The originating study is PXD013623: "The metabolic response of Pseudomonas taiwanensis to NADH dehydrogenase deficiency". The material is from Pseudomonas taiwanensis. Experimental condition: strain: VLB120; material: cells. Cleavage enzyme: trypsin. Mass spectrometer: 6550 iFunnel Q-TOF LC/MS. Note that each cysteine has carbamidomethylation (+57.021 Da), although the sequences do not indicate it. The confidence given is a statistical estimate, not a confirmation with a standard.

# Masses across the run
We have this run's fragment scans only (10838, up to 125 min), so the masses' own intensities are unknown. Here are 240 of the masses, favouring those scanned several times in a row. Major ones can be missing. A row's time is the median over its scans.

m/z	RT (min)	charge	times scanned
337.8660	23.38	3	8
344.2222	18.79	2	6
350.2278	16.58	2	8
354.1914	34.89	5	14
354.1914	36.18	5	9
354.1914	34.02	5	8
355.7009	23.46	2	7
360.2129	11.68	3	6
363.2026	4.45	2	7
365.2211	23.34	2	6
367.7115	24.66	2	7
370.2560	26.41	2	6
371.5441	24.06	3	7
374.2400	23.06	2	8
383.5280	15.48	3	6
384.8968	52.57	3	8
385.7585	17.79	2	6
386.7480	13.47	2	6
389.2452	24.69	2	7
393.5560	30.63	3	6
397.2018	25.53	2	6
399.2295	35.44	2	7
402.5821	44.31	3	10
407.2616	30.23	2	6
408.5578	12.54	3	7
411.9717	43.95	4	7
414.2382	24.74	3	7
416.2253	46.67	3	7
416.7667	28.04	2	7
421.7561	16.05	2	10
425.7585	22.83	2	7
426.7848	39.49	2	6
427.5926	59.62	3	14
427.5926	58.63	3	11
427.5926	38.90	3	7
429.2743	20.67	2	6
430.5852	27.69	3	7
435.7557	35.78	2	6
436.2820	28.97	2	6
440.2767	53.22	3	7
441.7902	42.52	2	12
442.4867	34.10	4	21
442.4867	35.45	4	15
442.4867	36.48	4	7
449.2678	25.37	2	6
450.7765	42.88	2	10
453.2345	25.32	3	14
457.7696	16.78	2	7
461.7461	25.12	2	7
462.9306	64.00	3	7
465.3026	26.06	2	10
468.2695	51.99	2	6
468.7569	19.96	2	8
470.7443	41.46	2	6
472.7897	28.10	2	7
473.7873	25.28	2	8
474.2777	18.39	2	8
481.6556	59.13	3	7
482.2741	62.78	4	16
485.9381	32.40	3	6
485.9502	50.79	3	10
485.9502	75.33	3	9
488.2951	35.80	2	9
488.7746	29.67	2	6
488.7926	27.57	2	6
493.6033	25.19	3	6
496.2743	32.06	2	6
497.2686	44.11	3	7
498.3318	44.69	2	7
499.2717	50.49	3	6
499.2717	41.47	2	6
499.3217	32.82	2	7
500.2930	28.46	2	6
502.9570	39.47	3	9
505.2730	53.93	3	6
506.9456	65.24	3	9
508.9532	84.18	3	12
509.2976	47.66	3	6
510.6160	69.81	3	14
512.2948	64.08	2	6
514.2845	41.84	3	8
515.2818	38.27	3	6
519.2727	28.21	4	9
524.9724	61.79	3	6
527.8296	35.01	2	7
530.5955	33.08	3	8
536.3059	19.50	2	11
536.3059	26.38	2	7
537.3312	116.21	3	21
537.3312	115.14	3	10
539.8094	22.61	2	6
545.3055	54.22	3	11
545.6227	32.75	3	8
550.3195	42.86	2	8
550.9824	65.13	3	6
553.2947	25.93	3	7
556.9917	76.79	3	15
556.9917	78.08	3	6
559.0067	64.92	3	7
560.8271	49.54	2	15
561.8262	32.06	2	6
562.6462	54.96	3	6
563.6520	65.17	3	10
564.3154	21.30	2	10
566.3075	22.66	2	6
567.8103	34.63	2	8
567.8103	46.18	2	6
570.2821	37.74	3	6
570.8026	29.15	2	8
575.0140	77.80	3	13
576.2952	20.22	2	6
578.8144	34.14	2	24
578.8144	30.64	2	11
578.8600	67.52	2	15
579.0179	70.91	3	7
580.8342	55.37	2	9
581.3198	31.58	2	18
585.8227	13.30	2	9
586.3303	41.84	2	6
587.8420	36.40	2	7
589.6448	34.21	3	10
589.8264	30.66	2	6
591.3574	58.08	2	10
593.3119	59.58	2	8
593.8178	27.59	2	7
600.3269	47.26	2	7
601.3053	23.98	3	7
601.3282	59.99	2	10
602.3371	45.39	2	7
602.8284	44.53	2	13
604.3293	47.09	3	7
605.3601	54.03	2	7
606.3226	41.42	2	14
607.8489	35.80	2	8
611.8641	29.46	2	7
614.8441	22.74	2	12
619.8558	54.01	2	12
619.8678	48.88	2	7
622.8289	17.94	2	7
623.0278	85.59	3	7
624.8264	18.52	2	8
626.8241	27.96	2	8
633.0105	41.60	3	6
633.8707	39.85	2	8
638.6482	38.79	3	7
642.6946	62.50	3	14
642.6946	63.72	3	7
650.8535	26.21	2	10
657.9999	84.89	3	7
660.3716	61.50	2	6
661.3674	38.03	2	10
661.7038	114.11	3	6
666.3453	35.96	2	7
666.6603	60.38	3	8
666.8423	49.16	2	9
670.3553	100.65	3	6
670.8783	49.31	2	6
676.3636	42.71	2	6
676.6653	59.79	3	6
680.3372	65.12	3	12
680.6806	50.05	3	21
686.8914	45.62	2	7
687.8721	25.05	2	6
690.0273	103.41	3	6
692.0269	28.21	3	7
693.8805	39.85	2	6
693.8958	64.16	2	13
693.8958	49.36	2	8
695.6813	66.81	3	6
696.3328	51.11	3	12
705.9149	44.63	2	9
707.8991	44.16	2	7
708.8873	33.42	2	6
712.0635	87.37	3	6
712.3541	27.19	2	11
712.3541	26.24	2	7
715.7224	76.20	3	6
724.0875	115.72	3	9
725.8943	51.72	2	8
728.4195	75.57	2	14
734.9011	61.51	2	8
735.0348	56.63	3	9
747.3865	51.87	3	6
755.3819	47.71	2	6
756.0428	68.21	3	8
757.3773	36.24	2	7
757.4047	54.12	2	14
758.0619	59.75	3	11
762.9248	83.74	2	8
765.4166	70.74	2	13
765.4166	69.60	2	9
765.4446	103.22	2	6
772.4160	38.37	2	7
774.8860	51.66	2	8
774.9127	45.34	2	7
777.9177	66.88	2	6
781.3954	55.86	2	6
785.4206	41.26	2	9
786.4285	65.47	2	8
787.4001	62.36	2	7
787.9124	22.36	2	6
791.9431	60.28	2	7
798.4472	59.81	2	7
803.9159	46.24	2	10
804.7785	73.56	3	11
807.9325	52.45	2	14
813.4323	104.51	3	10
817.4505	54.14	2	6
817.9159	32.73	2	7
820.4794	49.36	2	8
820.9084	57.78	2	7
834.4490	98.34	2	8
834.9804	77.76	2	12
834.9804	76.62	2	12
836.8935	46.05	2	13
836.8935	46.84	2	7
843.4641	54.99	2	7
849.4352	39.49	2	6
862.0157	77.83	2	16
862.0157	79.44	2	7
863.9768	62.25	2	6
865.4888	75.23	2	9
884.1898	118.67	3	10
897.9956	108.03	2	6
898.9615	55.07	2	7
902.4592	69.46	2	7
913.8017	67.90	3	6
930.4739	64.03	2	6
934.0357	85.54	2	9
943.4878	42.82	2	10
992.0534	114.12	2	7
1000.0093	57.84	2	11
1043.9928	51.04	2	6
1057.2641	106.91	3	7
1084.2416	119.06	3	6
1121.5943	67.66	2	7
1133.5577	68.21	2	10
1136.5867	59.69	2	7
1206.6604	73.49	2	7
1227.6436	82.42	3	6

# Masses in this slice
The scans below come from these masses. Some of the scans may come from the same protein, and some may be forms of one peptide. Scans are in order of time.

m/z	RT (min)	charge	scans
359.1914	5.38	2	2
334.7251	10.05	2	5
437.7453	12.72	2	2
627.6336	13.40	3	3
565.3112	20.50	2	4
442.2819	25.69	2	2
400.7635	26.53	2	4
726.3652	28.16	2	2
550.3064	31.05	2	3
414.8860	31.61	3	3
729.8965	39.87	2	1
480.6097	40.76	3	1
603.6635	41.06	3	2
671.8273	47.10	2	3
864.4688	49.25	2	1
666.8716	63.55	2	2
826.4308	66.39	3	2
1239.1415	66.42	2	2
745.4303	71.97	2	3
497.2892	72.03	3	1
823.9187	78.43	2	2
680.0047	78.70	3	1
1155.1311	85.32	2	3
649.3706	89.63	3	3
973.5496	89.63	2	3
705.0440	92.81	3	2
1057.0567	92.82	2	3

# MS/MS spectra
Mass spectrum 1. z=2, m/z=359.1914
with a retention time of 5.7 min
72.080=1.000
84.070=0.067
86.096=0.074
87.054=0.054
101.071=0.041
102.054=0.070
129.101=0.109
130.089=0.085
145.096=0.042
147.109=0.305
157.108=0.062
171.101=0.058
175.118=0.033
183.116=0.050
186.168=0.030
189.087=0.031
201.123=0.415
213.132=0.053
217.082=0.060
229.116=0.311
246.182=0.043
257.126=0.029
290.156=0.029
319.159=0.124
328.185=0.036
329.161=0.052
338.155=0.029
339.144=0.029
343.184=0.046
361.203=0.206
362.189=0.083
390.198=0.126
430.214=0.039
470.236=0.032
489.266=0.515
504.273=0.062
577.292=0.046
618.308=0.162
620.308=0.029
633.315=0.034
Labelled peaks:
- y3 +GDK, 319.159
- y4 +A, 390.198
- y5 +V, 489.266
- y6 +E, 618.308
- b2 +VE, 229.116
- b3 +V, 328.185
- y1-H2O, 129.101
- a2, 201.123
- Imm-V, 72.080
- Imm-E, 102.054
Proposed peptide: VEVAGDK
Match confidence: 0.99
Source protein: Electron transfer flavoprotein subunit beta (HU747_00100, A0ABR6V197)

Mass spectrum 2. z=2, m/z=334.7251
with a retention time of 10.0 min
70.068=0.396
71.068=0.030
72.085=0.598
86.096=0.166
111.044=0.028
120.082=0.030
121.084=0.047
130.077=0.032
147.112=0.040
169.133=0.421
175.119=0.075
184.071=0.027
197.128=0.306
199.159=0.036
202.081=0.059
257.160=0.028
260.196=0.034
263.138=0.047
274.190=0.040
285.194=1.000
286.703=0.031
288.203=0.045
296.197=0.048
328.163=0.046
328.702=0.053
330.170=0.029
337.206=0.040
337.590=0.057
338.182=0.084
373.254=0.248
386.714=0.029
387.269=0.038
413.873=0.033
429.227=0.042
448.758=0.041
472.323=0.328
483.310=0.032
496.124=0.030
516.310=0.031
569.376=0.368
Labelled peaks: nothing assigned
Proposed peptide: unidentified

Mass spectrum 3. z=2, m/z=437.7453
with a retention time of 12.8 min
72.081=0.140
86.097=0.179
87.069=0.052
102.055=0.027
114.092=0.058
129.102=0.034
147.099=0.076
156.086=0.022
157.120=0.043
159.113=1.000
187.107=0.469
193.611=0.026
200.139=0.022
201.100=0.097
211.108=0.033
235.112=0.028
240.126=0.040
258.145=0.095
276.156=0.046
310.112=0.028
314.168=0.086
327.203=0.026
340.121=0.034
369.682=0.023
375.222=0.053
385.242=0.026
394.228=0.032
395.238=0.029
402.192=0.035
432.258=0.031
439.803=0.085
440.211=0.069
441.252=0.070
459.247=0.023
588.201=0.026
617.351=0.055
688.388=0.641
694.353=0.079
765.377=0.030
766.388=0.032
Labelled peaks:
- y2 +EK, 276.156
- y3 +V, 375.222
- y5 +EL, 617.351
- y6 +A, 688.388
- y7^2+ +V, 394.228
- b2 +SV, 187.107
- b3 +A, 258.145
- y1-H2O, 129.102
- a2, 159.113
- Imm-V, 72.081
- Imm-L/I, 86.097
- Imm-E, 102.055
Proposed peptide: SVAELVEK
Match confidence: 0.99
Source protein: Electron transfer flavoprotein subunit beta (HU747_00100, A0ABR6V197)

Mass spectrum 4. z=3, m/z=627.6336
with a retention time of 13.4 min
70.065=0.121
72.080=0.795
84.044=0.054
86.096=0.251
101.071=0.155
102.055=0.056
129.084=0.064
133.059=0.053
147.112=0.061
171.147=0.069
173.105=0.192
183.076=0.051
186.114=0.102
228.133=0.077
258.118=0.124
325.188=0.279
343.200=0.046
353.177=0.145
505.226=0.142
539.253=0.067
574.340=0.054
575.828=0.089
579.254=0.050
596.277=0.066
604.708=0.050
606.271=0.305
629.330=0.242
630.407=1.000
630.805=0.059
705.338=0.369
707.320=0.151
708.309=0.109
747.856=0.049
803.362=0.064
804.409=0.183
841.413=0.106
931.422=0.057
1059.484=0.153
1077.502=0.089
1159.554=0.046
Labelled peaks:
- y1 +K, 147.112
- y4 +DNE, 505.226
- y5 +T, 606.271
- y6 +V, 705.338
- y6^2+, 353.177
- y7 +V, 804.409
- y13^2+, 707.320
- b11, 1077.502
- b11^2+, 539.253
- b2-H2O, 183.076
- b8-H2O, 803.362
- b10-H2O, 931.422
- b11-H2O, 1059.484
- b12-NH3, 1159.554
- a1, 102.055
- QV internal, 228.133
- PHTDAG internal, 579.254
- Imm-P, 70.065
- Imm-V, 72.080
- Imm-E-H2O, 84.044
- Imm-L/I, 86.096
- Imm-Q, 101.071
Proposed peptide: EAGLPHTDAGQVVTDNEK
Match confidence: 0.90
Source protein: Translation initiation factor IF-2 (infB, A0A7L9GLA5)

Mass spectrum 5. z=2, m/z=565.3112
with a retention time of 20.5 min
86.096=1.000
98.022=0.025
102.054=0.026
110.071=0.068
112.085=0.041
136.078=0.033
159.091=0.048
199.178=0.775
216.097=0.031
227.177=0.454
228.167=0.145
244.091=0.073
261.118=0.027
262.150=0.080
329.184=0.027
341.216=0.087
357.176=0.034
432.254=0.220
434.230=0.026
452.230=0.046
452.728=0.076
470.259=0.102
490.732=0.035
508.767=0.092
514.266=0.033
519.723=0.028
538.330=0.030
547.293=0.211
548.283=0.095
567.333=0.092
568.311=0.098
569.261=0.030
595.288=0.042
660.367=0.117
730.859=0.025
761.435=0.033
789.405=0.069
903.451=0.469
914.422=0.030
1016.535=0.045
Labelled peaks:
- y2 +SR, 262.150
- y4 +GI, 432.254
- y6 +ID, 660.367
- y7 +E, 789.405
- y8 +N, 903.451
- y8^2+, 452.230
- y9 +I, 1016.535
- y9^2+, 508.767
- b2 +II, 227.177
- b3 +N, 341.216
- b4 +E, 470.259
- a2, 199.178
- NE-CO internal, 216.097
- NE internal, 244.091
- INE internal, 357.176
- Imm-L/I, 86.096
- Imm-E, 102.054
Proposed peptide: IINEIDGISR
Match confidence: 0.99
Source protein: GMP synthase [glutamine-hydrolyzing] (guaA, A0A7L9GGA8)

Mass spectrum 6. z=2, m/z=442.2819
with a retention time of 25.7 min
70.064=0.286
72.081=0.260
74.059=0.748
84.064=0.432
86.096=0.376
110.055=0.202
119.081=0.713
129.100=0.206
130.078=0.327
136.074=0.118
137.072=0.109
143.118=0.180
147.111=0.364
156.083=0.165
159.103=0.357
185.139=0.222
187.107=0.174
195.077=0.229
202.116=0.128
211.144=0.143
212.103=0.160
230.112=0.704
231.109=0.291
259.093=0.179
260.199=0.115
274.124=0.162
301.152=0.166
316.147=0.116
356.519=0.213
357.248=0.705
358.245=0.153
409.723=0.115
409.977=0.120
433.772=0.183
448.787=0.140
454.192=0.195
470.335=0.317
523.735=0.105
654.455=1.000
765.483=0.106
Labelled peaks:
- y1 +K, 147.111
- y2 +L, 260.199
- y3 +P, 357.248
- y4 +L, 470.335
- y6 +AI, 654.455
- b2 +TQ, 230.112
- b3 +A, 301.152
- y7-NH3, 765.483
- b2-H2O, 212.103
- a1, 74.059
- a2, 202.116
- parent-NH3^2+, 433.772
- LP internal, 211.144
- Imm-P, 70.064
- Imm-L/I, 86.096
Proposed peptide: TQAILPLK
Match confidence: 0.99
Source protein: DNA gyrase subunit B (gyrB, A0A7L9GJ24)

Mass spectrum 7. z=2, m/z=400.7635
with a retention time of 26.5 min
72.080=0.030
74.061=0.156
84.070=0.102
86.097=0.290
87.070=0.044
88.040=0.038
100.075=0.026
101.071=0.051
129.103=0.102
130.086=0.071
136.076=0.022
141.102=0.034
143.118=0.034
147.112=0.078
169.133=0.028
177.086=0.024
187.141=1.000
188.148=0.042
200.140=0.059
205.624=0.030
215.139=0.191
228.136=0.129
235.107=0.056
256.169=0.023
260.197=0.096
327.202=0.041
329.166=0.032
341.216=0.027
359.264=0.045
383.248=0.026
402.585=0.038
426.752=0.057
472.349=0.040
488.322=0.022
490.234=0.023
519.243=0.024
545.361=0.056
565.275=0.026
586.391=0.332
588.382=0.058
Labelled peaks:
- y1 +K, 147.112
- y2 +L, 260.197
- y3 +V, 359.264
- y4 +I, 472.349
- y5 +N, 586.391
- b2 +TL, 215.139
- y1-H2O, 129.103
- y1-NH3, 130.086
- a1, 74.061
- LN-CO internal, 200.140
- LN internal, 228.136
- NIV internal, 327.202
- LNI internal, 341.216
- Imm-V, 72.080
- Imm-L/I, 86.097
Proposed peptide: TLNIVLK
Match confidence: 0.99
Source protein: Translation initiation factor IF-2 (infB, A0A7L9GLA5)

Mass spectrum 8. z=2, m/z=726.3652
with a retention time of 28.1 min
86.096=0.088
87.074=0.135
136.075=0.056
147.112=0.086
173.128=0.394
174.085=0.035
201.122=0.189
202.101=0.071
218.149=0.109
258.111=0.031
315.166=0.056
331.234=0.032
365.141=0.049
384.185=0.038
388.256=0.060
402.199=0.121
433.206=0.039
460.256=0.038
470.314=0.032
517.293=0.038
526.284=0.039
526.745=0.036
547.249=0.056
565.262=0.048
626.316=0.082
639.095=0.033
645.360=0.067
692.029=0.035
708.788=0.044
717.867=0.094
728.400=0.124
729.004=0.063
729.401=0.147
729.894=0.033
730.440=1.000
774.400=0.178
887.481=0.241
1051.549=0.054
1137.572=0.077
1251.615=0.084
Labelled peaks:
- y1 +K, 147.112
- y2 +A, 218.149
- y3 +L, 331.234
- y4 +G, 388.256
- y5 +E, 517.293
- y6 +Q, 645.360
- y7 +E, 774.400
- y8 +I, 887.481
- y10 +SY, 1137.572
- y11 +N, 1251.615
- y11^2+, 626.316
- b2 +SL, 201.122
- b3 +N, 315.166
- b4 +S, 402.199
- b5 +Y, 565.262
- b4-H2O, 384.185
- b5-H2O, 547.249
- a2, 173.128
- parent-NH3^2+, 717.867
- Imm-L/I, 86.096
- Imm-Y, 136.075
Proposed peptide: SLNSYIEQEGLAK
Match confidence: 0.99
Source protein: DNA gyrase subunit B (gyrB, A0A7L9GJ24)

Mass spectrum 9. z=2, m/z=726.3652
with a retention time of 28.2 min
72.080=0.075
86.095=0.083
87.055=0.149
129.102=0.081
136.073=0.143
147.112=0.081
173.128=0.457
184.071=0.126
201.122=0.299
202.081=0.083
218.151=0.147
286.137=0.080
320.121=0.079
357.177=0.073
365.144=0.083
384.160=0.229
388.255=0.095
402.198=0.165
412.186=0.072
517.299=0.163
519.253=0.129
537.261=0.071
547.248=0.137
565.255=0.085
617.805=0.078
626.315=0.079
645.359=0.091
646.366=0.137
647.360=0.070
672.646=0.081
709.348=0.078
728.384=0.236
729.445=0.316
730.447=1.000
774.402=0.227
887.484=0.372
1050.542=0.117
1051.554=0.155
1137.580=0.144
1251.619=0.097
The same precursor as scan 8 and at about the same time. Recurring here: scan 8's y4, y5, y6, y7, y8, y10, y11 and y11^2+.
Labelled peaks:
- y1 +K, 147.112
- y2 +A, 218.151
- y4 +GL, 388.255
- y5 +E, 517.299
- y6 +Q, 645.359
- y7 +E, 774.402
- y8 +I, 887.484
- y9 +Y, 1050.542
- y10 +S, 1137.580
- y11 +N, 1251.619
- y11^2+, 626.315
- b2 +SL, 201.122
- b4 +NS, 402.198
- b5 +Y, 565.255
- y1-H2O, 129.102
- y11-NH3^2+, 617.805
- b5-H2O, 547.248
- a2, 173.128
- NS-H2O internal, 184.071
- NS internal, 202.081
- NSY internal, 365.144
- Imm-L/I, 86.095
- Imm-N, 87.055
- Imm-Y, 136.073
Proposed peptide: SLNSYIEQEGLAK
Match confidence: 0.99
Source protein: DNA gyrase subunit B (gyrB, A0A7L9GJ24)

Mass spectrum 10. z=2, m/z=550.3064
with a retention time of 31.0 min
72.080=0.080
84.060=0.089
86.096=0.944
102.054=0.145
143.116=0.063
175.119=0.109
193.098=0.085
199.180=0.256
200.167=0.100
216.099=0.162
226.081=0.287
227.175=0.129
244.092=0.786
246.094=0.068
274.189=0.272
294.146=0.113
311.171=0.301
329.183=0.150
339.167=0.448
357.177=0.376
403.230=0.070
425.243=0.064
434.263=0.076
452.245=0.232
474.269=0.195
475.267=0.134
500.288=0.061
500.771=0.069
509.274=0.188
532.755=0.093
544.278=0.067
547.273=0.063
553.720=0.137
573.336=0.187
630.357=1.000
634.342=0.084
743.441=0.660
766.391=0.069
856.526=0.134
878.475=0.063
Labelled peaks:
- y1 +R, 175.119
- y2 +V, 274.189
- y3 +E, 403.230
- y4 +A, 474.269
- y5 +V, 573.336
- y6 +G, 630.357
- y7 +L, 743.441
- y8 +I, 856.526
- b2 +EN, 244.092
- b3 +I, 357.177
- b2-H2O, 226.081
- b3-H2O, 339.167
- b5-H2O, 509.274
- a1, 102.054
- a2, 216.099
- a3, 329.183
- IL-CO internal, 199.180
- IL internal, 227.175
- Imm-V, 72.080
- Imm-L/I, 86.096
Proposed peptide: ENILGVAEVR
Match confidence: 0.99
Source protein: Translation initiation factor IF-2 (infB, A0A7L9GLA5)

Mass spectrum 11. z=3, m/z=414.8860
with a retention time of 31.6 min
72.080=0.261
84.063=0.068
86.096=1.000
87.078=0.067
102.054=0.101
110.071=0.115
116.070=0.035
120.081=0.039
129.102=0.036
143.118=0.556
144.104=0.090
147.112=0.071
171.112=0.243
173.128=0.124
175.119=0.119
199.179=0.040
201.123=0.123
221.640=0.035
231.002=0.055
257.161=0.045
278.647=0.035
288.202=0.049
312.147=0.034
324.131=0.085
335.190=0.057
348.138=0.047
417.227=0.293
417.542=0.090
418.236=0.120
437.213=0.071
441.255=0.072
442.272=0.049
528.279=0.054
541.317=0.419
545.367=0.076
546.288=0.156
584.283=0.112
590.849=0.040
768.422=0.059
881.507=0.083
Labelled peaks:
- y1 +R, 175.119
- y2 +L, 288.202
- y4 +EE, 546.288
- b3 +ADH, 324.131
- b4 +I, 437.213
- b5 +F, 584.283
- y4-H2O, 528.279
- Imm-L/I, 86.096
- Imm-E, 102.054
- Imm-H, 110.071
- Imm-F, 120.081
Proposed peptide: ADHIFIEELR
Match confidence: 0.99
Source protein: GMP synthase [glutamine-hydrolyzing] (guaA, A0A7L9GGA8)

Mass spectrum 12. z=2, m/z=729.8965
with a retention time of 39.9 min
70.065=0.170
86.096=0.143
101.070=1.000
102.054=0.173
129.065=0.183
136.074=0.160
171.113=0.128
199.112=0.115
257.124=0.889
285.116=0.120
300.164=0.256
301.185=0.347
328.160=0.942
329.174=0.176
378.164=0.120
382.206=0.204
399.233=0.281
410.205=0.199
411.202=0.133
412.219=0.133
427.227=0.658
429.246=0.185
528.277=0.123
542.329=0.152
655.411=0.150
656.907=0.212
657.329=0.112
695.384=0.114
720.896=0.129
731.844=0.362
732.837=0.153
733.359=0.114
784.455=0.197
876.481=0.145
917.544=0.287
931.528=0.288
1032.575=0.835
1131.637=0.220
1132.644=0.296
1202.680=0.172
Labelled peaks:
- y3 +GPK, 301.185
- y4 +Q, 429.246
- y5 +I, 542.329
- y6 +I, 655.411
- y7 +E, 784.455
- y8 +F, 931.528
- y9 +T, 1032.575
- y10 +V, 1131.637
- y11 +A, 1202.680
- b2 +AG, 129.065
- b3 +Q, 257.124
- b4 +A, 328.160
- b5 +V, 427.227
- b6 +T, 528.277
- y4-NH3, 412.219
- b5-NH3, 410.205
- b7-H2O, 657.329
- a2, 101.070
- a4, 300.164
- a5, 399.233
- parent-H2O^2+, 720.896
- AV internal, 171.113
- TFE internal, 378.164
- Imm-P, 70.065
- Imm-L/I, 86.096
- Imm-E, 102.054
- y10 isotope, 1132.644
Proposed peptide: AGQAVTFEIIQGPK
Match confidence: 0.99
Source protein: Cold shock-like protein CspD (cspD, A0ABR6V1R0)

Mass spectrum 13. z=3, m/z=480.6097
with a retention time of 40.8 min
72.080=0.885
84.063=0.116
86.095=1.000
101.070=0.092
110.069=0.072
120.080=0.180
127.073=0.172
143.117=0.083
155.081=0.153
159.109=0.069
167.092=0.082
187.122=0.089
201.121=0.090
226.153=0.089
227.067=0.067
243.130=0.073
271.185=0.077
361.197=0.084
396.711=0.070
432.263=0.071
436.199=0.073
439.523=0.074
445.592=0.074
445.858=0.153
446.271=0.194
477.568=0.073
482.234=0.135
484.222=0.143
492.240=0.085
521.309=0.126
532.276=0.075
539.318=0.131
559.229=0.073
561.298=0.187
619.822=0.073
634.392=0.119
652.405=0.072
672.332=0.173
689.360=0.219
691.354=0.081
Labelled peaks:
- y4, 446.271
- y5 +D, 561.298
- y6 +Q, 689.360
- b2 +GP, 155.081
- b6, 539.318
- b7 +L, 652.405
- y6-NH3, 672.332
- b6-H2O, 521.309
- b7-H2O, 634.392
- a3, 226.153
- Imm-V, 72.080
- Imm-L/I, 86.095
- Imm-Q, 101.070
Proposed peptide: GPVATILVQDGTLR
Match confidence: 0.90
Source protein: Translation initiation factor IF-2 (infB, A0A7L9GLA5)

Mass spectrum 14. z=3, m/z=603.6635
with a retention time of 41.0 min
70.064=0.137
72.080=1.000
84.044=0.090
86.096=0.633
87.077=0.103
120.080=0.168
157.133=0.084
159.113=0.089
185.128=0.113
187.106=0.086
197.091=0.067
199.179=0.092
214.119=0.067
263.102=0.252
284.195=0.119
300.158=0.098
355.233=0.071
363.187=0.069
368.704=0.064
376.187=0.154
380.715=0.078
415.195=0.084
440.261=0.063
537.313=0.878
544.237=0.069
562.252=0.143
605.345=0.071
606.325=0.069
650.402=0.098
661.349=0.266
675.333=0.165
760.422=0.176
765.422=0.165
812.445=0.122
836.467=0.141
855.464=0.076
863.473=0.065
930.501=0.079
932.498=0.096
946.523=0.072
Labelled peaks:
- y3 +SEK, 363.187
- y6 +NAL, 661.349
- y7 +V, 760.422
- y7^2+, 380.715
- y9 +SV, 946.523
- y18^2+, 855.464
- b2 +VS, 187.106
- b10, 863.473
- b11-H2O, 932.498
- a2, 159.113
- AL-CO internal, 157.133
- AL internal, 185.128
- VN internal, 214.119
- Imm-V, 72.080
- Imm-E-H2O, 84.044
- Imm-L/I, 86.096
Proposed peptide: VSGGLHGVGVSVVNALSEK
Match confidence: 0.90
Source protein: DNA gyrase subunit B (gyrB, A0A7L9GJ24)

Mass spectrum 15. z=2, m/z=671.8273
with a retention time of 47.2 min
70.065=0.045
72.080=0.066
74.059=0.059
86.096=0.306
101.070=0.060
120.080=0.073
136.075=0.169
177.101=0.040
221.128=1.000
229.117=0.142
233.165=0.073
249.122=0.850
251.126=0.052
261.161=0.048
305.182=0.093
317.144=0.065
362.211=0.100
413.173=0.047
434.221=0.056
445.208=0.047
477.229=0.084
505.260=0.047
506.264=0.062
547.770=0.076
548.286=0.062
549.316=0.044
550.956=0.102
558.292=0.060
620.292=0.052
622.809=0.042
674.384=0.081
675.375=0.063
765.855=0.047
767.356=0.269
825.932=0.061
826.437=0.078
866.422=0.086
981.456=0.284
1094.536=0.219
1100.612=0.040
Labelled peaks:
- y3 +ASK, 305.182
- y4 +E, 434.221
- y5 +A, 505.260
- y6 +D, 620.292
- y7 +F, 767.356
- y8 +V, 866.422
- y9 +D, 981.456
- y10 +I, 1094.536
- y10^2+, 547.770
- b2 +TF, 249.122
- b3 +I, 362.211
- b4 +D, 477.229
- b5-H2O, 558.292
- a1, 74.059
- a2, 221.128
- ID internal, 229.117
- FI-CO internal, 233.165
- FI internal, 261.161
- Imm-V, 72.080
- Imm-L/I, 86.096
- Imm-F, 120.080
Proposed peptide: TFIDVFDAEASK
Match confidence: 0.99
Source protein: GMP synthase [glutamine-hydrolyzing] (guaA, A0A7L9GGA8)

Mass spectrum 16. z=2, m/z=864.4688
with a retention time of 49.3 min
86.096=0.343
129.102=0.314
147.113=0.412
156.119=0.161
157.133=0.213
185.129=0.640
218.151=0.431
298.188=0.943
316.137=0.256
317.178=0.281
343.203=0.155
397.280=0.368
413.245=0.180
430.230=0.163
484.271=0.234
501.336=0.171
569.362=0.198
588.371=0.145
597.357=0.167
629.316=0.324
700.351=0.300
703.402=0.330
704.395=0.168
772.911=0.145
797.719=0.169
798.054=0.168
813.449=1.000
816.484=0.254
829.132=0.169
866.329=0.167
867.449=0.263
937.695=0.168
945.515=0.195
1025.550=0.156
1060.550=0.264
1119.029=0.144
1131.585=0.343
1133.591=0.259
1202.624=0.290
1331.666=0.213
Labelled peaks:
- y1 +K, 147.113
- y2 +A, 218.151
- y5 +LAV, 501.336
- y6 +S, 588.371
- y7 +N[Deamidated], 703.402
- y8 +L, 816.484
- y9 +E, 945.515
- y10 +D, 1060.550
- y11 +A, 1131.585
- y12 +A, 1202.624
- y13 +E, 1331.666
- b2 +AI, 185.129
- b4 +LV, 397.280
- b6 +EA, 597.357
- b10, 1025.550
- y1-H2O, 129.102
- a2, 157.133
- a6, 569.362
- Imm-L/I, 86.096
Proposed peptide: AILVEAADELN[Deamidated]SLAVAK
Match confidence: 0.99
Source protein: Electron transfer flavoprotein subunit beta (HU747_00100, A0ABR6V197)

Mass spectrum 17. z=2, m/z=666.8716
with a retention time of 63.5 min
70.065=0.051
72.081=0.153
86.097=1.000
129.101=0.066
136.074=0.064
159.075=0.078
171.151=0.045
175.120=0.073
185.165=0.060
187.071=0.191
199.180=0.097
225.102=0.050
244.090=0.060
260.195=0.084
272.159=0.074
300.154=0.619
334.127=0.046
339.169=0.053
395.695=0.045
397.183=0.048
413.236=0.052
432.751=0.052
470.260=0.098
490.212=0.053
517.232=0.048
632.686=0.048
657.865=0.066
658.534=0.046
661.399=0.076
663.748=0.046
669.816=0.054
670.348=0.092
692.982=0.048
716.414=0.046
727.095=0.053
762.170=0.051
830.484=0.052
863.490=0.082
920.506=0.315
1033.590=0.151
Labelled peaks:
- y2 +LK, 260.195
- y6, 716.414
- y7 +F, 863.490
- y8 +G, 920.506
- y9 +I, 1033.590
- b2 +GE, 187.071
- b3 +I, 300.154
- b4 +I, 413.236
- b5 +G, 470.260
- y1-H2O, 129.101
- a2, 159.075
- a3, 272.159
- parent-H2O^2+, 657.865
- Imm-V, 72.081
- Imm-L/I, 86.097
Proposed peptide: GEIIGFEVDILK
Match confidence: 0.99
Source protein: Transporter substrate-binding domain-containing protein (HU747_03470, A0ABR6V468)

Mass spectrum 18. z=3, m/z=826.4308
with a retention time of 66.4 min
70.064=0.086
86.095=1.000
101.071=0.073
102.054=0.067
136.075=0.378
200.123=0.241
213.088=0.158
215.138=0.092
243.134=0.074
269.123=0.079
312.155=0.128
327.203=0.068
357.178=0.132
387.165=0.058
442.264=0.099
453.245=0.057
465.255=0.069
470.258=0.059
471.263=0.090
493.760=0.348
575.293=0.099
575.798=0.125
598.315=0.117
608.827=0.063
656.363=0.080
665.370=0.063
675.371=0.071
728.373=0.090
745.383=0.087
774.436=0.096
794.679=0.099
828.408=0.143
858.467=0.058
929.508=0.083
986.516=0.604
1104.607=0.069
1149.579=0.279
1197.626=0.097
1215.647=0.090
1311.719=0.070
Labelled peaks:
- y7, 675.371
- y8 +V, 774.436
- y10 +PD, 986.516
- y10^2+, 493.760
- y11 +Y, 1149.579
- y11^2+, 575.293
- b2 +LE, 243.134
- b3 +N, 357.178
- b4 +I, 470.258
- b5 +Q, 598.315
- b6 +F, 745.383
- b7 +L, 858.467
- b8 +A, 929.508
- b11 +QGT, 1215.647
- b6-NH3, 728.373
- b11-H2O, 1197.626
- a2, 215.138
- a4, 442.264
- PD internal, 213.088
- PDV internal, 312.155
- Imm-P, 70.064
- Imm-L/I, 86.095
- Imm-Q, 101.071
- Imm-E, 102.054
- Imm-Y, 136.075
- y11^2+ isotope, 575.798
Proposed peptide: LENIQFLAQGTIYPDVIESAGAK
Match confidence: 0.99
Source protein: GMP synthase [glutamine-hydrolyzing] (guaA, A0A7L9GGA8)

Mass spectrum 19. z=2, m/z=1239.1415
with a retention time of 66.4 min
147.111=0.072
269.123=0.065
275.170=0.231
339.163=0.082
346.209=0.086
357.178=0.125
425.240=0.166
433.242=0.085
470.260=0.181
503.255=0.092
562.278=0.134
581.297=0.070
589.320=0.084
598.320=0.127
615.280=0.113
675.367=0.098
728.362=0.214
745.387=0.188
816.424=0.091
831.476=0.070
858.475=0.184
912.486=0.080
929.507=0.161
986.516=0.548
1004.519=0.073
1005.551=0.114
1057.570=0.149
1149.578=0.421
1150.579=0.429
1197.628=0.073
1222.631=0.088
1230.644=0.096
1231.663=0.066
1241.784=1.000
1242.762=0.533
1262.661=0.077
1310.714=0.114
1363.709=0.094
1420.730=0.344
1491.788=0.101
The same neutral mass as scan 18, at another charge and at about the same time. The peaks in common include that scan's b4, b5, b6, b7, b8, y7, y10 and y11.
Labelled peaks:
- y1 +K, 147.111
- y3 +GA, 275.170
- y4 +A, 346.209
- y5 +S, 433.242
- y6 +E, 562.278
- y7 +I, 675.367
- y10 +PDV, 986.516
- y11 +Y, 1149.578
- y12 +I, 1262.661
- y13 +T, 1363.709
- y14 +G, 1420.730
- y19^2+, 1004.519
- b3 +LEN, 357.178
- b4 +I, 470.260
- b5 +Q, 598.320
- b6 +F, 745.387
- b7 +L, 858.475
- b8 +A, 929.507
- b9 +Q, 1057.570
- b13, 1491.788
- b3-H2O, 339.163
- b5-NH3, 581.297
- b6-NH3, 728.362
- b8-NH3, 912.486
- b11-H2O, 1197.628
- b12-H2O, 1310.714
- parent-NH3^2+, 1230.644
- PDVI internal, 425.240
- y11 isotope, 1150.579
Proposed peptide: LENIQFLAQGTIYPDVIESAGAK
Match confidence: 0.99
Source protein: GMP synthase [glutamine-hydrolyzing] (guaA, A0A7L9GGA8)

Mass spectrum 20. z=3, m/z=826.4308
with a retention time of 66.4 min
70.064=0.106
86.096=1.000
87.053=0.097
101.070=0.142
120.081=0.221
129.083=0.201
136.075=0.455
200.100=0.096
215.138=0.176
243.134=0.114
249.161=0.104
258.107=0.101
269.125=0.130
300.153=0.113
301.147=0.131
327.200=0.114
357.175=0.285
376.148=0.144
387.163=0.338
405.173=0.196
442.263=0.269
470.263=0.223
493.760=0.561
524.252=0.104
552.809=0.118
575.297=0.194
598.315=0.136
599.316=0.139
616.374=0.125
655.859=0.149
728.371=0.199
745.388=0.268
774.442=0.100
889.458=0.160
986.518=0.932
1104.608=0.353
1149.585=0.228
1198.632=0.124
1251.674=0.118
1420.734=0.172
The same precursor as scan 18 and at about the same time. Recurring here: that scan's b4, b5, b6, y8, y10, y10^2+, y11 and y11^2+.
Labelled peaks:
- y8, 774.442
- y9 +D, 889.458
- y10 +P, 986.518
- y10^2+, 493.760
- y11 +Y, 1149.585
- y11^2+, 575.297
- y14 +GTI, 1420.734
- b2 +LE, 243.134
- b3 +N, 357.175
- b4 +I, 470.263
- b5 +Q, 598.315
- b6 +F, 745.388
- b6-NH3, 728.371
- b11-NH3, 1198.632
- a2, 215.138
- a4, 442.263
- YPD internal, 376.148
- Imm-P, 70.064
- Imm-L/I, 86.096
- Imm-Q, 101.070
- Imm-F, 120.081
- Imm-Y, 136.075
Proposed peptide: LENIQFLAQGTIYPDVIESAGAK
Match confidence: 0.90
Source protein: GMP synthase [glutamine-hydrolyzing] (guaA, A0A7L9GGA8)

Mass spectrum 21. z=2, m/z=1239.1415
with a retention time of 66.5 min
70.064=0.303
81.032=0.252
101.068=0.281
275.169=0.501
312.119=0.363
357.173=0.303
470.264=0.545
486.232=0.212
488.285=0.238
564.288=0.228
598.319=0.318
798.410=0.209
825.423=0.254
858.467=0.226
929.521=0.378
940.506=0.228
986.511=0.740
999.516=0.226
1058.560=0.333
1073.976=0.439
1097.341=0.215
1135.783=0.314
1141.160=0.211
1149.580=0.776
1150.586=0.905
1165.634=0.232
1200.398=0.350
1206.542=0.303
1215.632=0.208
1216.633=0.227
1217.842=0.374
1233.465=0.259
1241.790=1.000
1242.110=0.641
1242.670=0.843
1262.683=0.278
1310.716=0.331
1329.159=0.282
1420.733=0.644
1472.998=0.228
The same precursor as scan 19 and at about the same time. Recurring here: that scan's b5, b7, b8, y3, y10, y11, y12 and y14.
Labelled peaks:
- y3 +GAK, 275.169
- y10, 986.511
- y11 +Y, 1149.580
- y12 +I, 1262.683
- y14 +GT, 1420.733
- y18^2+, 940.506
- b3 +LEN, 357.173
- b4 +I, 470.264
- b5 +Q, 598.319
- b7 +FL, 858.467
- b8 +A, 929.521
- b11 +QGT, 1215.632
- b12-H2O, 1310.716
- Imm-P, 70.064
- y11 isotope, 1150.586
- b11 isotope, 1216.633
Proposed peptide: LENIQFLAQGTIYPDVIESAGAK
Match confidence: 0.90
Source protein: GMP synthase [glutamine-hydrolyzing] (guaA, A0A7L9GGA8)

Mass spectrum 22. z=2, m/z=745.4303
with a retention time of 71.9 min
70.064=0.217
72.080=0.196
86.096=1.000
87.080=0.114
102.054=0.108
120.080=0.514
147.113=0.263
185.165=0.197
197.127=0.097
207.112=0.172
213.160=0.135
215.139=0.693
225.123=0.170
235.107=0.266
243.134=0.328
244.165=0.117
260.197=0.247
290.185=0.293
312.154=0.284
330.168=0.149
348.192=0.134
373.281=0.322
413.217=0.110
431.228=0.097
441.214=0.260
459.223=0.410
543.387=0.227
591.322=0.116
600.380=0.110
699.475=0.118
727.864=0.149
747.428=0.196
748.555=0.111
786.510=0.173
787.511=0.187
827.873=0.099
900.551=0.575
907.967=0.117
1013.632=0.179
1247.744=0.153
Labelled peaks:
- y1 +K, 147.113
- y2 +L, 260.197
- y3 +L, 373.281
- y5 +GI, 543.387
- y7 +GV, 699.475
- y8 +S, 786.510
- y9 +N, 900.551
- y10 +L, 1013.632
- y12 +SF, 1247.744
- b2 +EL, 243.134
- b3 +S, 330.168
- b2-H2O, 225.123
- b3-H2O, 312.154
- b4-H2O, 459.223
- a1, 102.054
- a2, 215.139
- SF-CO internal, 207.112
- SF internal, 235.107
- LSF internal, 348.192
- Imm-V, 72.080
- Imm-L/I, 86.096
- Imm-F, 120.080
Proposed peptide: ELSFLNSGVGILLK
Match confidence: 0.99
Source protein: DNA gyrase subunit B (gyrB, A0A7L9GJ24)

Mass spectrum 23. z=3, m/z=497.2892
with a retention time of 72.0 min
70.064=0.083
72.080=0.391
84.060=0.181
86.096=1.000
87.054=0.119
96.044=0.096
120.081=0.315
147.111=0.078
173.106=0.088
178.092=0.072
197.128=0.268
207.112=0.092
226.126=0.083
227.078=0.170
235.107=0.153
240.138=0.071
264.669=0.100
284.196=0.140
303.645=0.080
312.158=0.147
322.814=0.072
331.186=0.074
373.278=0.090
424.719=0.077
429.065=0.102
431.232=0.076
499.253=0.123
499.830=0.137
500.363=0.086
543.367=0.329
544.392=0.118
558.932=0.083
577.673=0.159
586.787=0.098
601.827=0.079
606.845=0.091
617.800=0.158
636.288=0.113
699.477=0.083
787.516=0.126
Same neutral mass as scan 22, at another charge and at about the same time. Recurring here: that scan's y1, y3 and y7.
Labelled peaks:
- y1 +K, 147.111
- y3 +LL, 373.278
- y7, 699.477
- b3-H2O, 312.158
- GIL internal, 284.196
- Imm-V, 72.080
- Imm-L/I, 86.096
- Imm-F, 120.081
Proposed peptide: ELSFLNSGVGILLK
Match confidence: 0.60
Source protein: DNA gyrase subunit B (gyrB, A0A7L9GJ24), if the peptide is right

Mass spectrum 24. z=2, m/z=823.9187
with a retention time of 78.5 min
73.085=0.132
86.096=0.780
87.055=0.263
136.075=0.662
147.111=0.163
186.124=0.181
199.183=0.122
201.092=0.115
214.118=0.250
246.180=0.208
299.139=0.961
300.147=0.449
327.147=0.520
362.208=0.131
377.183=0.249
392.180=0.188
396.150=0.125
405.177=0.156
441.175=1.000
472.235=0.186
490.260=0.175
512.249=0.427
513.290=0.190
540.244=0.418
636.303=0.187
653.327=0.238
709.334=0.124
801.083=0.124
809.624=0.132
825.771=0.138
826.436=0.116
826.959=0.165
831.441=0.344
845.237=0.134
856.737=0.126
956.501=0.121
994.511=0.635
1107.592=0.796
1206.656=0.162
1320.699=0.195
Labelled peaks:
- y1 +K, 147.111
- y2 +V, 246.180
- y7, 831.441
- y8 +Y, 994.511
- y9 +I, 1107.592
- y10 +V, 1206.656
- y11 +N, 1320.699
- b3 +YYN, 441.175
- b4 +V, 540.244
- b5 +I, 653.327
- y4-H2O, 472.235
- b5-NH3, 636.303
- a2, 299.139
- a4, 512.249
- NV-CO internal, 186.124
- NV internal, 214.118
- YNV internal, 377.183
- IYD internal, 392.180
- Imm-L/I, 86.096
- Imm-N, 87.055
- Imm-Y, 136.075
Proposed peptide: YYNVIYDIIEDVK
Match confidence: 0.99
Source protein: Translation initiation factor IF-2 (infB, A0A7L9GLA5)

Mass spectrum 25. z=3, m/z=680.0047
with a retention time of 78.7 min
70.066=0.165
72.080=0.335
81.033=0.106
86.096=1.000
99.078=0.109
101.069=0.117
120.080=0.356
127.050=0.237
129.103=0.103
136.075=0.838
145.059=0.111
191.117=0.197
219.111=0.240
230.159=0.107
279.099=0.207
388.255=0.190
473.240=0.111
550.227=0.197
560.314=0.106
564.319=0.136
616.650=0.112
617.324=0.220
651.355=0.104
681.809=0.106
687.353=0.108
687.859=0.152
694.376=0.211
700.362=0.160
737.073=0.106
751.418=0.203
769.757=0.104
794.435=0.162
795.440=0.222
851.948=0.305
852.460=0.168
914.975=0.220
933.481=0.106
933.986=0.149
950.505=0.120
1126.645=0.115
Labelled peaks:
- y3 +QIK, 388.255
- y9, 1126.645
- y11^2+ +NF, 694.376
- y13^2+ +SI, 794.435
- y14^2+ +D, 851.948
- y15^2+ +Y, 933.481
- y1-H2O, 129.103
- a2, 145.059
- DY internal, 279.099
- Imm-L/I, 86.096
- Imm-Q, 101.069
- Imm-F, 120.080
- Imm-Y, 136.075
- y15^2+ isotope, 933.986
Proposed peptide: GDYDSINFINNFLHQIK
Match confidence: 0.90
Source protein: Transporter substrate-binding domain-containing protein (HU747_03470, A0ABR6V468)

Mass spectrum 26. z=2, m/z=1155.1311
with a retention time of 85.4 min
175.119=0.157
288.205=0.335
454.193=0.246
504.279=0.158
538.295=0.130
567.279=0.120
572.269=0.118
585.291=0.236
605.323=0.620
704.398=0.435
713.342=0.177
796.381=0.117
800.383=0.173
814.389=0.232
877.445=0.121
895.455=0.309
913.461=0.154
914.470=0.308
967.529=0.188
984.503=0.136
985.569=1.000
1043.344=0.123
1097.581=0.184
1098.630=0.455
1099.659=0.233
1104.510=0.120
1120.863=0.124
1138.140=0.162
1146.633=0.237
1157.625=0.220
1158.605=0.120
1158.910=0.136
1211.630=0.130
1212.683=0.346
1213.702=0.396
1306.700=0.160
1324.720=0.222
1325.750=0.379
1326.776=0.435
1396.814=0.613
Labelled peaks:
- y1 +R, 175.119
- y2 +L, 288.205
- y4 +TD, 504.279
- y5 +T, 605.323
- y6 +V, 704.398
- y9 +PAI, 985.569
- y10 +L, 1098.630
- y11 +N, 1212.683
- y13 +AL, 1396.814
- b6, 585.291
- b7 +Q, 713.342
- b8 +T, 814.389
- b9 +V, 913.461
- b10 +A, 984.503
- b11 +L, 1097.581
- b12 +N, 1211.630
- b13 +L, 1324.720
- b5-H2O, 454.193
- b6-H2O, 567.279
- b8-H2O, 796.381
- b9-H2O, 895.455
- b13-H2O, 1306.700
- parent-NH3^2+, 1146.633
Proposed peptide: EIDGGLQTVALNLPAIVTTDLR
Match confidence: 0.99
Source protein: Electron transfer flavoprotein subunit beta (HU747_00100, A0ABR6V197)

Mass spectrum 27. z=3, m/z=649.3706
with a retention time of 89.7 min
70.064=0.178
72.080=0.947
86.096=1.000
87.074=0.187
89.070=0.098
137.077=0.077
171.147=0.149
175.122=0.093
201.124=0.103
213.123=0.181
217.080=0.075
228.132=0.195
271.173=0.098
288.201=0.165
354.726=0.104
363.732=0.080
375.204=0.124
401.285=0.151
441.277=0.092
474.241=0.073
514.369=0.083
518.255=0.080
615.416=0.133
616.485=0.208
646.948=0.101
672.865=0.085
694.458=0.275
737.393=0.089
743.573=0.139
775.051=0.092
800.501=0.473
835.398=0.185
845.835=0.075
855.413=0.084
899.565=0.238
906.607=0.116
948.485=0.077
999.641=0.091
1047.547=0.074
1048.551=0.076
Labelled peaks:
- y2 +IR, 288.201
- y3 +L, 401.285
- y4 +L, 514.369
- y5 +T, 615.416
- y7 +GQ, 800.501
- y8 +V, 899.565
- b2 +LN, 228.132
- b3 +F, 375.204
- b7, 835.398
- b8 +I, 948.485
- b9 +V, 1047.547
- y2-NH3, 271.173
- y6-NH3^2+, 363.732
- y8-H2O^2+, 441.277
- SE internal, 217.080
- Imm-P, 70.064
- Imm-V, 72.080
- Imm-L/I, 86.096
- b9 isotope, 1048.551
Proposed peptide: LNFSEPFIVVGQTLLIR
Match confidence: 0.99
Source protein: Transporter substrate-binding domain-containing protein (HU747_03470, A0ABR6V468)

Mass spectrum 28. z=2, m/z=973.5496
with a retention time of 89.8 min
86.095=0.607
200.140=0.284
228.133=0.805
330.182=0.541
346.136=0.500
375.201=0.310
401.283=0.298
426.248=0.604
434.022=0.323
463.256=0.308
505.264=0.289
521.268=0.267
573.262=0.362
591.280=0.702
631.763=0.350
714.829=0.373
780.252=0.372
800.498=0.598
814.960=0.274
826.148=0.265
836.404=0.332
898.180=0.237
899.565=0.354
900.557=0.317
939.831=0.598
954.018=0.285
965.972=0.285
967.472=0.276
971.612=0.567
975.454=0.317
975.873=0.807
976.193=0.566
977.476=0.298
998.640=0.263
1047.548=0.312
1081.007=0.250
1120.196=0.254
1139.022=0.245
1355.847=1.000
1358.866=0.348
Same neutral mass as scan 27, in a different charge state and at about the same time. Shared peaks include that scan's b2, b3, b9, y3, y7 and y8.
Labelled peaks:
- y3 +LIR, 401.283
- y7, 800.498
- y8 +V, 899.565
- y9 +V, 998.640
- y12 +PFI, 1355.847
- b2 +LN, 228.133
- b3 +F, 375.201
- b5 +SE, 591.280
- b9, 1047.548
- b5-H2O, 573.262
- a2, 200.140
- Imm-L/I, 86.095
Proposed peptide: LNFSEPFIVVGQTLLIR
Match confidence: 0.90
Source protein: Transporter substrate-binding domain-containing protein (HU747_03470, A0ABR6V468)

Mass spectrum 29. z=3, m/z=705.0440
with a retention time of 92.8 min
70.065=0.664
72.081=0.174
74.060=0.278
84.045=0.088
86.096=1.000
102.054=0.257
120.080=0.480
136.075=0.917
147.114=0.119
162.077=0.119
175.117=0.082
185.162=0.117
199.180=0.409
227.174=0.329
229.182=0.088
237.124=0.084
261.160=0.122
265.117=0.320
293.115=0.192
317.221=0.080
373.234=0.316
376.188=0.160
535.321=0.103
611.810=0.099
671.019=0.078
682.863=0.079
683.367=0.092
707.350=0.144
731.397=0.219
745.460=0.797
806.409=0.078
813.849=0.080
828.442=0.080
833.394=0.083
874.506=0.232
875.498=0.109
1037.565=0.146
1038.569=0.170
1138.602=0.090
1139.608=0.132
Labelled peaks:
- y1 +K, 147.114
- y1^2+, 74.060
- y3 +GL, 317.221
- y5 +AF, 535.321
- y7 +PL, 745.460
- y7^2+, 373.234
- y8 +E, 874.506
- y9 +Y, 1037.565
- y10 +T, 1138.602
- b2 +LL, 227.174
- b6, 731.397
- b7 +P, 828.442
- y12-H2O^2+, 682.863
- y12-NH3^2+, 683.367
- a2, 199.180
- TY-CO internal, 237.124
- LF internal, 261.160
- TY internal, 265.117
- YE internal, 293.115
- FLD internal, 376.188
- Imm-P, 70.065
- Imm-E-H2O, 84.045
- Imm-L/I, 86.096
- Imm-E, 102.054
- Imm-F, 120.080
- Imm-Y, 136.075
- y9 isotope, 1038.569
Proposed peptide: LLFLDEPFTYEPLAFGLK
Match confidence: 0.99
Source protein: Transporter substrate-binding domain-containing protein (HU747_03470, A0ABR6V468)

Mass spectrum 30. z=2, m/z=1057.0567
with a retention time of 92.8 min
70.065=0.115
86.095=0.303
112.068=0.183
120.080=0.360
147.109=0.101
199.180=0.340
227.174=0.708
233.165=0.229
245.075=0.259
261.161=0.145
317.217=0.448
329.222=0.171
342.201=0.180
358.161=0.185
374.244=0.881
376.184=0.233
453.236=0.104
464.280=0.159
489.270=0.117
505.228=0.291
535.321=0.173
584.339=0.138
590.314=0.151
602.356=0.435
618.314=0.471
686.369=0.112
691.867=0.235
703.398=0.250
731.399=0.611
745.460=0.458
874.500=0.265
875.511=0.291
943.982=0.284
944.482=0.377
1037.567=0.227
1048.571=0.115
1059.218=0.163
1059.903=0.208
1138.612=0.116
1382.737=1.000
Same neutral mass as scan 29, in a different charge state and at about the same time. The peaks in common include that scan's b2, b6, y3, y5, y7, y8, y9 and y10.
Labelled peaks:
- y3 +GLK, 317.217
- y4 +F, 464.280
- y5 +A, 535.321
- y7 +PL, 745.460
- y8 +E, 874.500
- y9 +Y, 1037.567
- y10 +T, 1138.612
- y12 +PF, 1382.737
- y12^2+, 691.867
- y16^2+, 943.982
- b2 +LL, 227.174
- b3 +F, 374.244
- b5 +LD, 602.356
- b6 +E, 731.399
- b5-H2O, 584.339
- a2, 199.180
- a6, 703.398
- LF-CO internal, 233.165
- DE internal, 245.075
- LF internal, 261.161
- LDE internal, 358.161
- FLD internal, 376.184
- LFLD internal, 489.270
- FLDE internal, 505.228
- Imm-P, 70.065
- Imm-L/I, 86.095
- Imm-F, 120.080
- y8 isotope, 875.511
- y16^2+ isotope, 944.482
Proposed peptide: LLFLDEPFTYEPLAFGLK
Match confidence: 0.99
Source protein: Transporter substrate-binding domain-containing protein (HU747_03470, A0ABR6V468)

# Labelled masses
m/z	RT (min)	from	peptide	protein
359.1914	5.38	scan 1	VEVAGDK	Electron transfer flavoprotein subunit beta (A0ABR6V197)
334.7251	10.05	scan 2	unlabelled	-
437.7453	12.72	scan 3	SVAELVEK	Electron transfer flavoprotein subunit beta (A0ABR6V197)
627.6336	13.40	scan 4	EAGLPHTDAGQVVTDNEK	infB
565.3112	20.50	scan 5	IINEIDGISR	guaA
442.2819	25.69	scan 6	TQAILPLK	gyrB
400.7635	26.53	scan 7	TLNIVLK	infB
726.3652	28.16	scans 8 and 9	SLNSYIEQEGLAK	gyrB
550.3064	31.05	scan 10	ENILGVAEVR	infB
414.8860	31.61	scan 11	ADHIFIEELR	guaA
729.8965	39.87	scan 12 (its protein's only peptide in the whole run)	AGQAVTFEIIQGPK	cspD (rests on one peptide)
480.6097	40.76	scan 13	GPVATILVQDGTLR	infB
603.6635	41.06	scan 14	VSGGLHGVGVSVVNALSEK	gyrB
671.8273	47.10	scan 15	TFIDVFDAEASK	guaA
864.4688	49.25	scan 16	AILVEAADELN[Deamidated]SLAVAK	Electron transfer flavoprotein subunit beta (A0ABR6V197)
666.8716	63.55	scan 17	GEIIGFEVDILK	Transporter substrate-binding domain-containing protein (A0ABR6V468)
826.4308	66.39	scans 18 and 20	LENIQFLAQGTIYPDVIESAGAK	guaA
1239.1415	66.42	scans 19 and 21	LENIQFLAQGTIYPDVIESAGAK	guaA
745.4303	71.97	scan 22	ELSFLNSGVGILLK	gyrB
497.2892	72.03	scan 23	ELSFLNSGVGILLK (uncertain)	gyrB, if the peptide is right
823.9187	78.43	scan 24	YYNVIYDIIEDVK	infB
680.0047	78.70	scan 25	GDYDSINFINNFLHQIK	Transporter substrate-binding domain-containing protein (A0ABR6V468)
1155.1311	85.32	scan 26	EIDGGLQTVALNLPAIVTTDLR	Electron transfer flavoprotein subunit beta (A0ABR6V197)
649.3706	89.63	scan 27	LNFSEPFIVVGQTLLIR	Transporter substrate-binding domain-containing protein (A0ABR6V468)
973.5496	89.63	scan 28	LNFSEPFIVVGQTLLIR	Transporter substrate-binding domain-containing protein (A0ABR6V468)
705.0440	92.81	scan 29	LLFLDEPFTYEPLAFGLK	Transporter substrate-binding domain-containing protein (A0ABR6V468)
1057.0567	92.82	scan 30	LLFLDEPFTYEPLAFGLK	Transporter substrate-binding domain-containing protein (A0ABR6V468)

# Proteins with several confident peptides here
- Scans 1, 3, 16 and 26: 4 peptides of Electron transfer flavoprotein subunit beta (HU747_00100, A0ABR6V197). These scans cover residues 83-99, 146-152, 158-179 and 234-241 of its 249 residues.
- Scans 4, 7, 10, 13 and 24: 5 peptides of Translation initiation factor IF-2 (infB, A0A7L9GLA5). These scans cover residues 26-43, 536-549, 645-651, 724-736 and 749-758 of its 846 residues.
- Scans 5, 11, 15, 18, 19, 20 and 21: 4 peptides of GMP synthase [glutamine-hydrolyzing] (guaA, A0A7L9GGA8). These scans cover residues 314-348, 427-436 and 500-509 of its 525 residues.
- Scans 6, 8, 9, 14 and 22: 4 peptides of DNA gyrase subunit B (gyrB, A0A7L9GJ24). These scans cover residues 113-131, 194-207, 294-306 and 442-449 of its 806 residues. Scan 23 may belong here too.
- Scans 17, 25, 27, 28, 29 and 30: 4 peptides of Transporter substrate-binding domain-containing protein (HU747_03470, A0ABR6V468). These scans cover residues 53-64, 110-126, 207-224 and 226-242 of its 265 residues.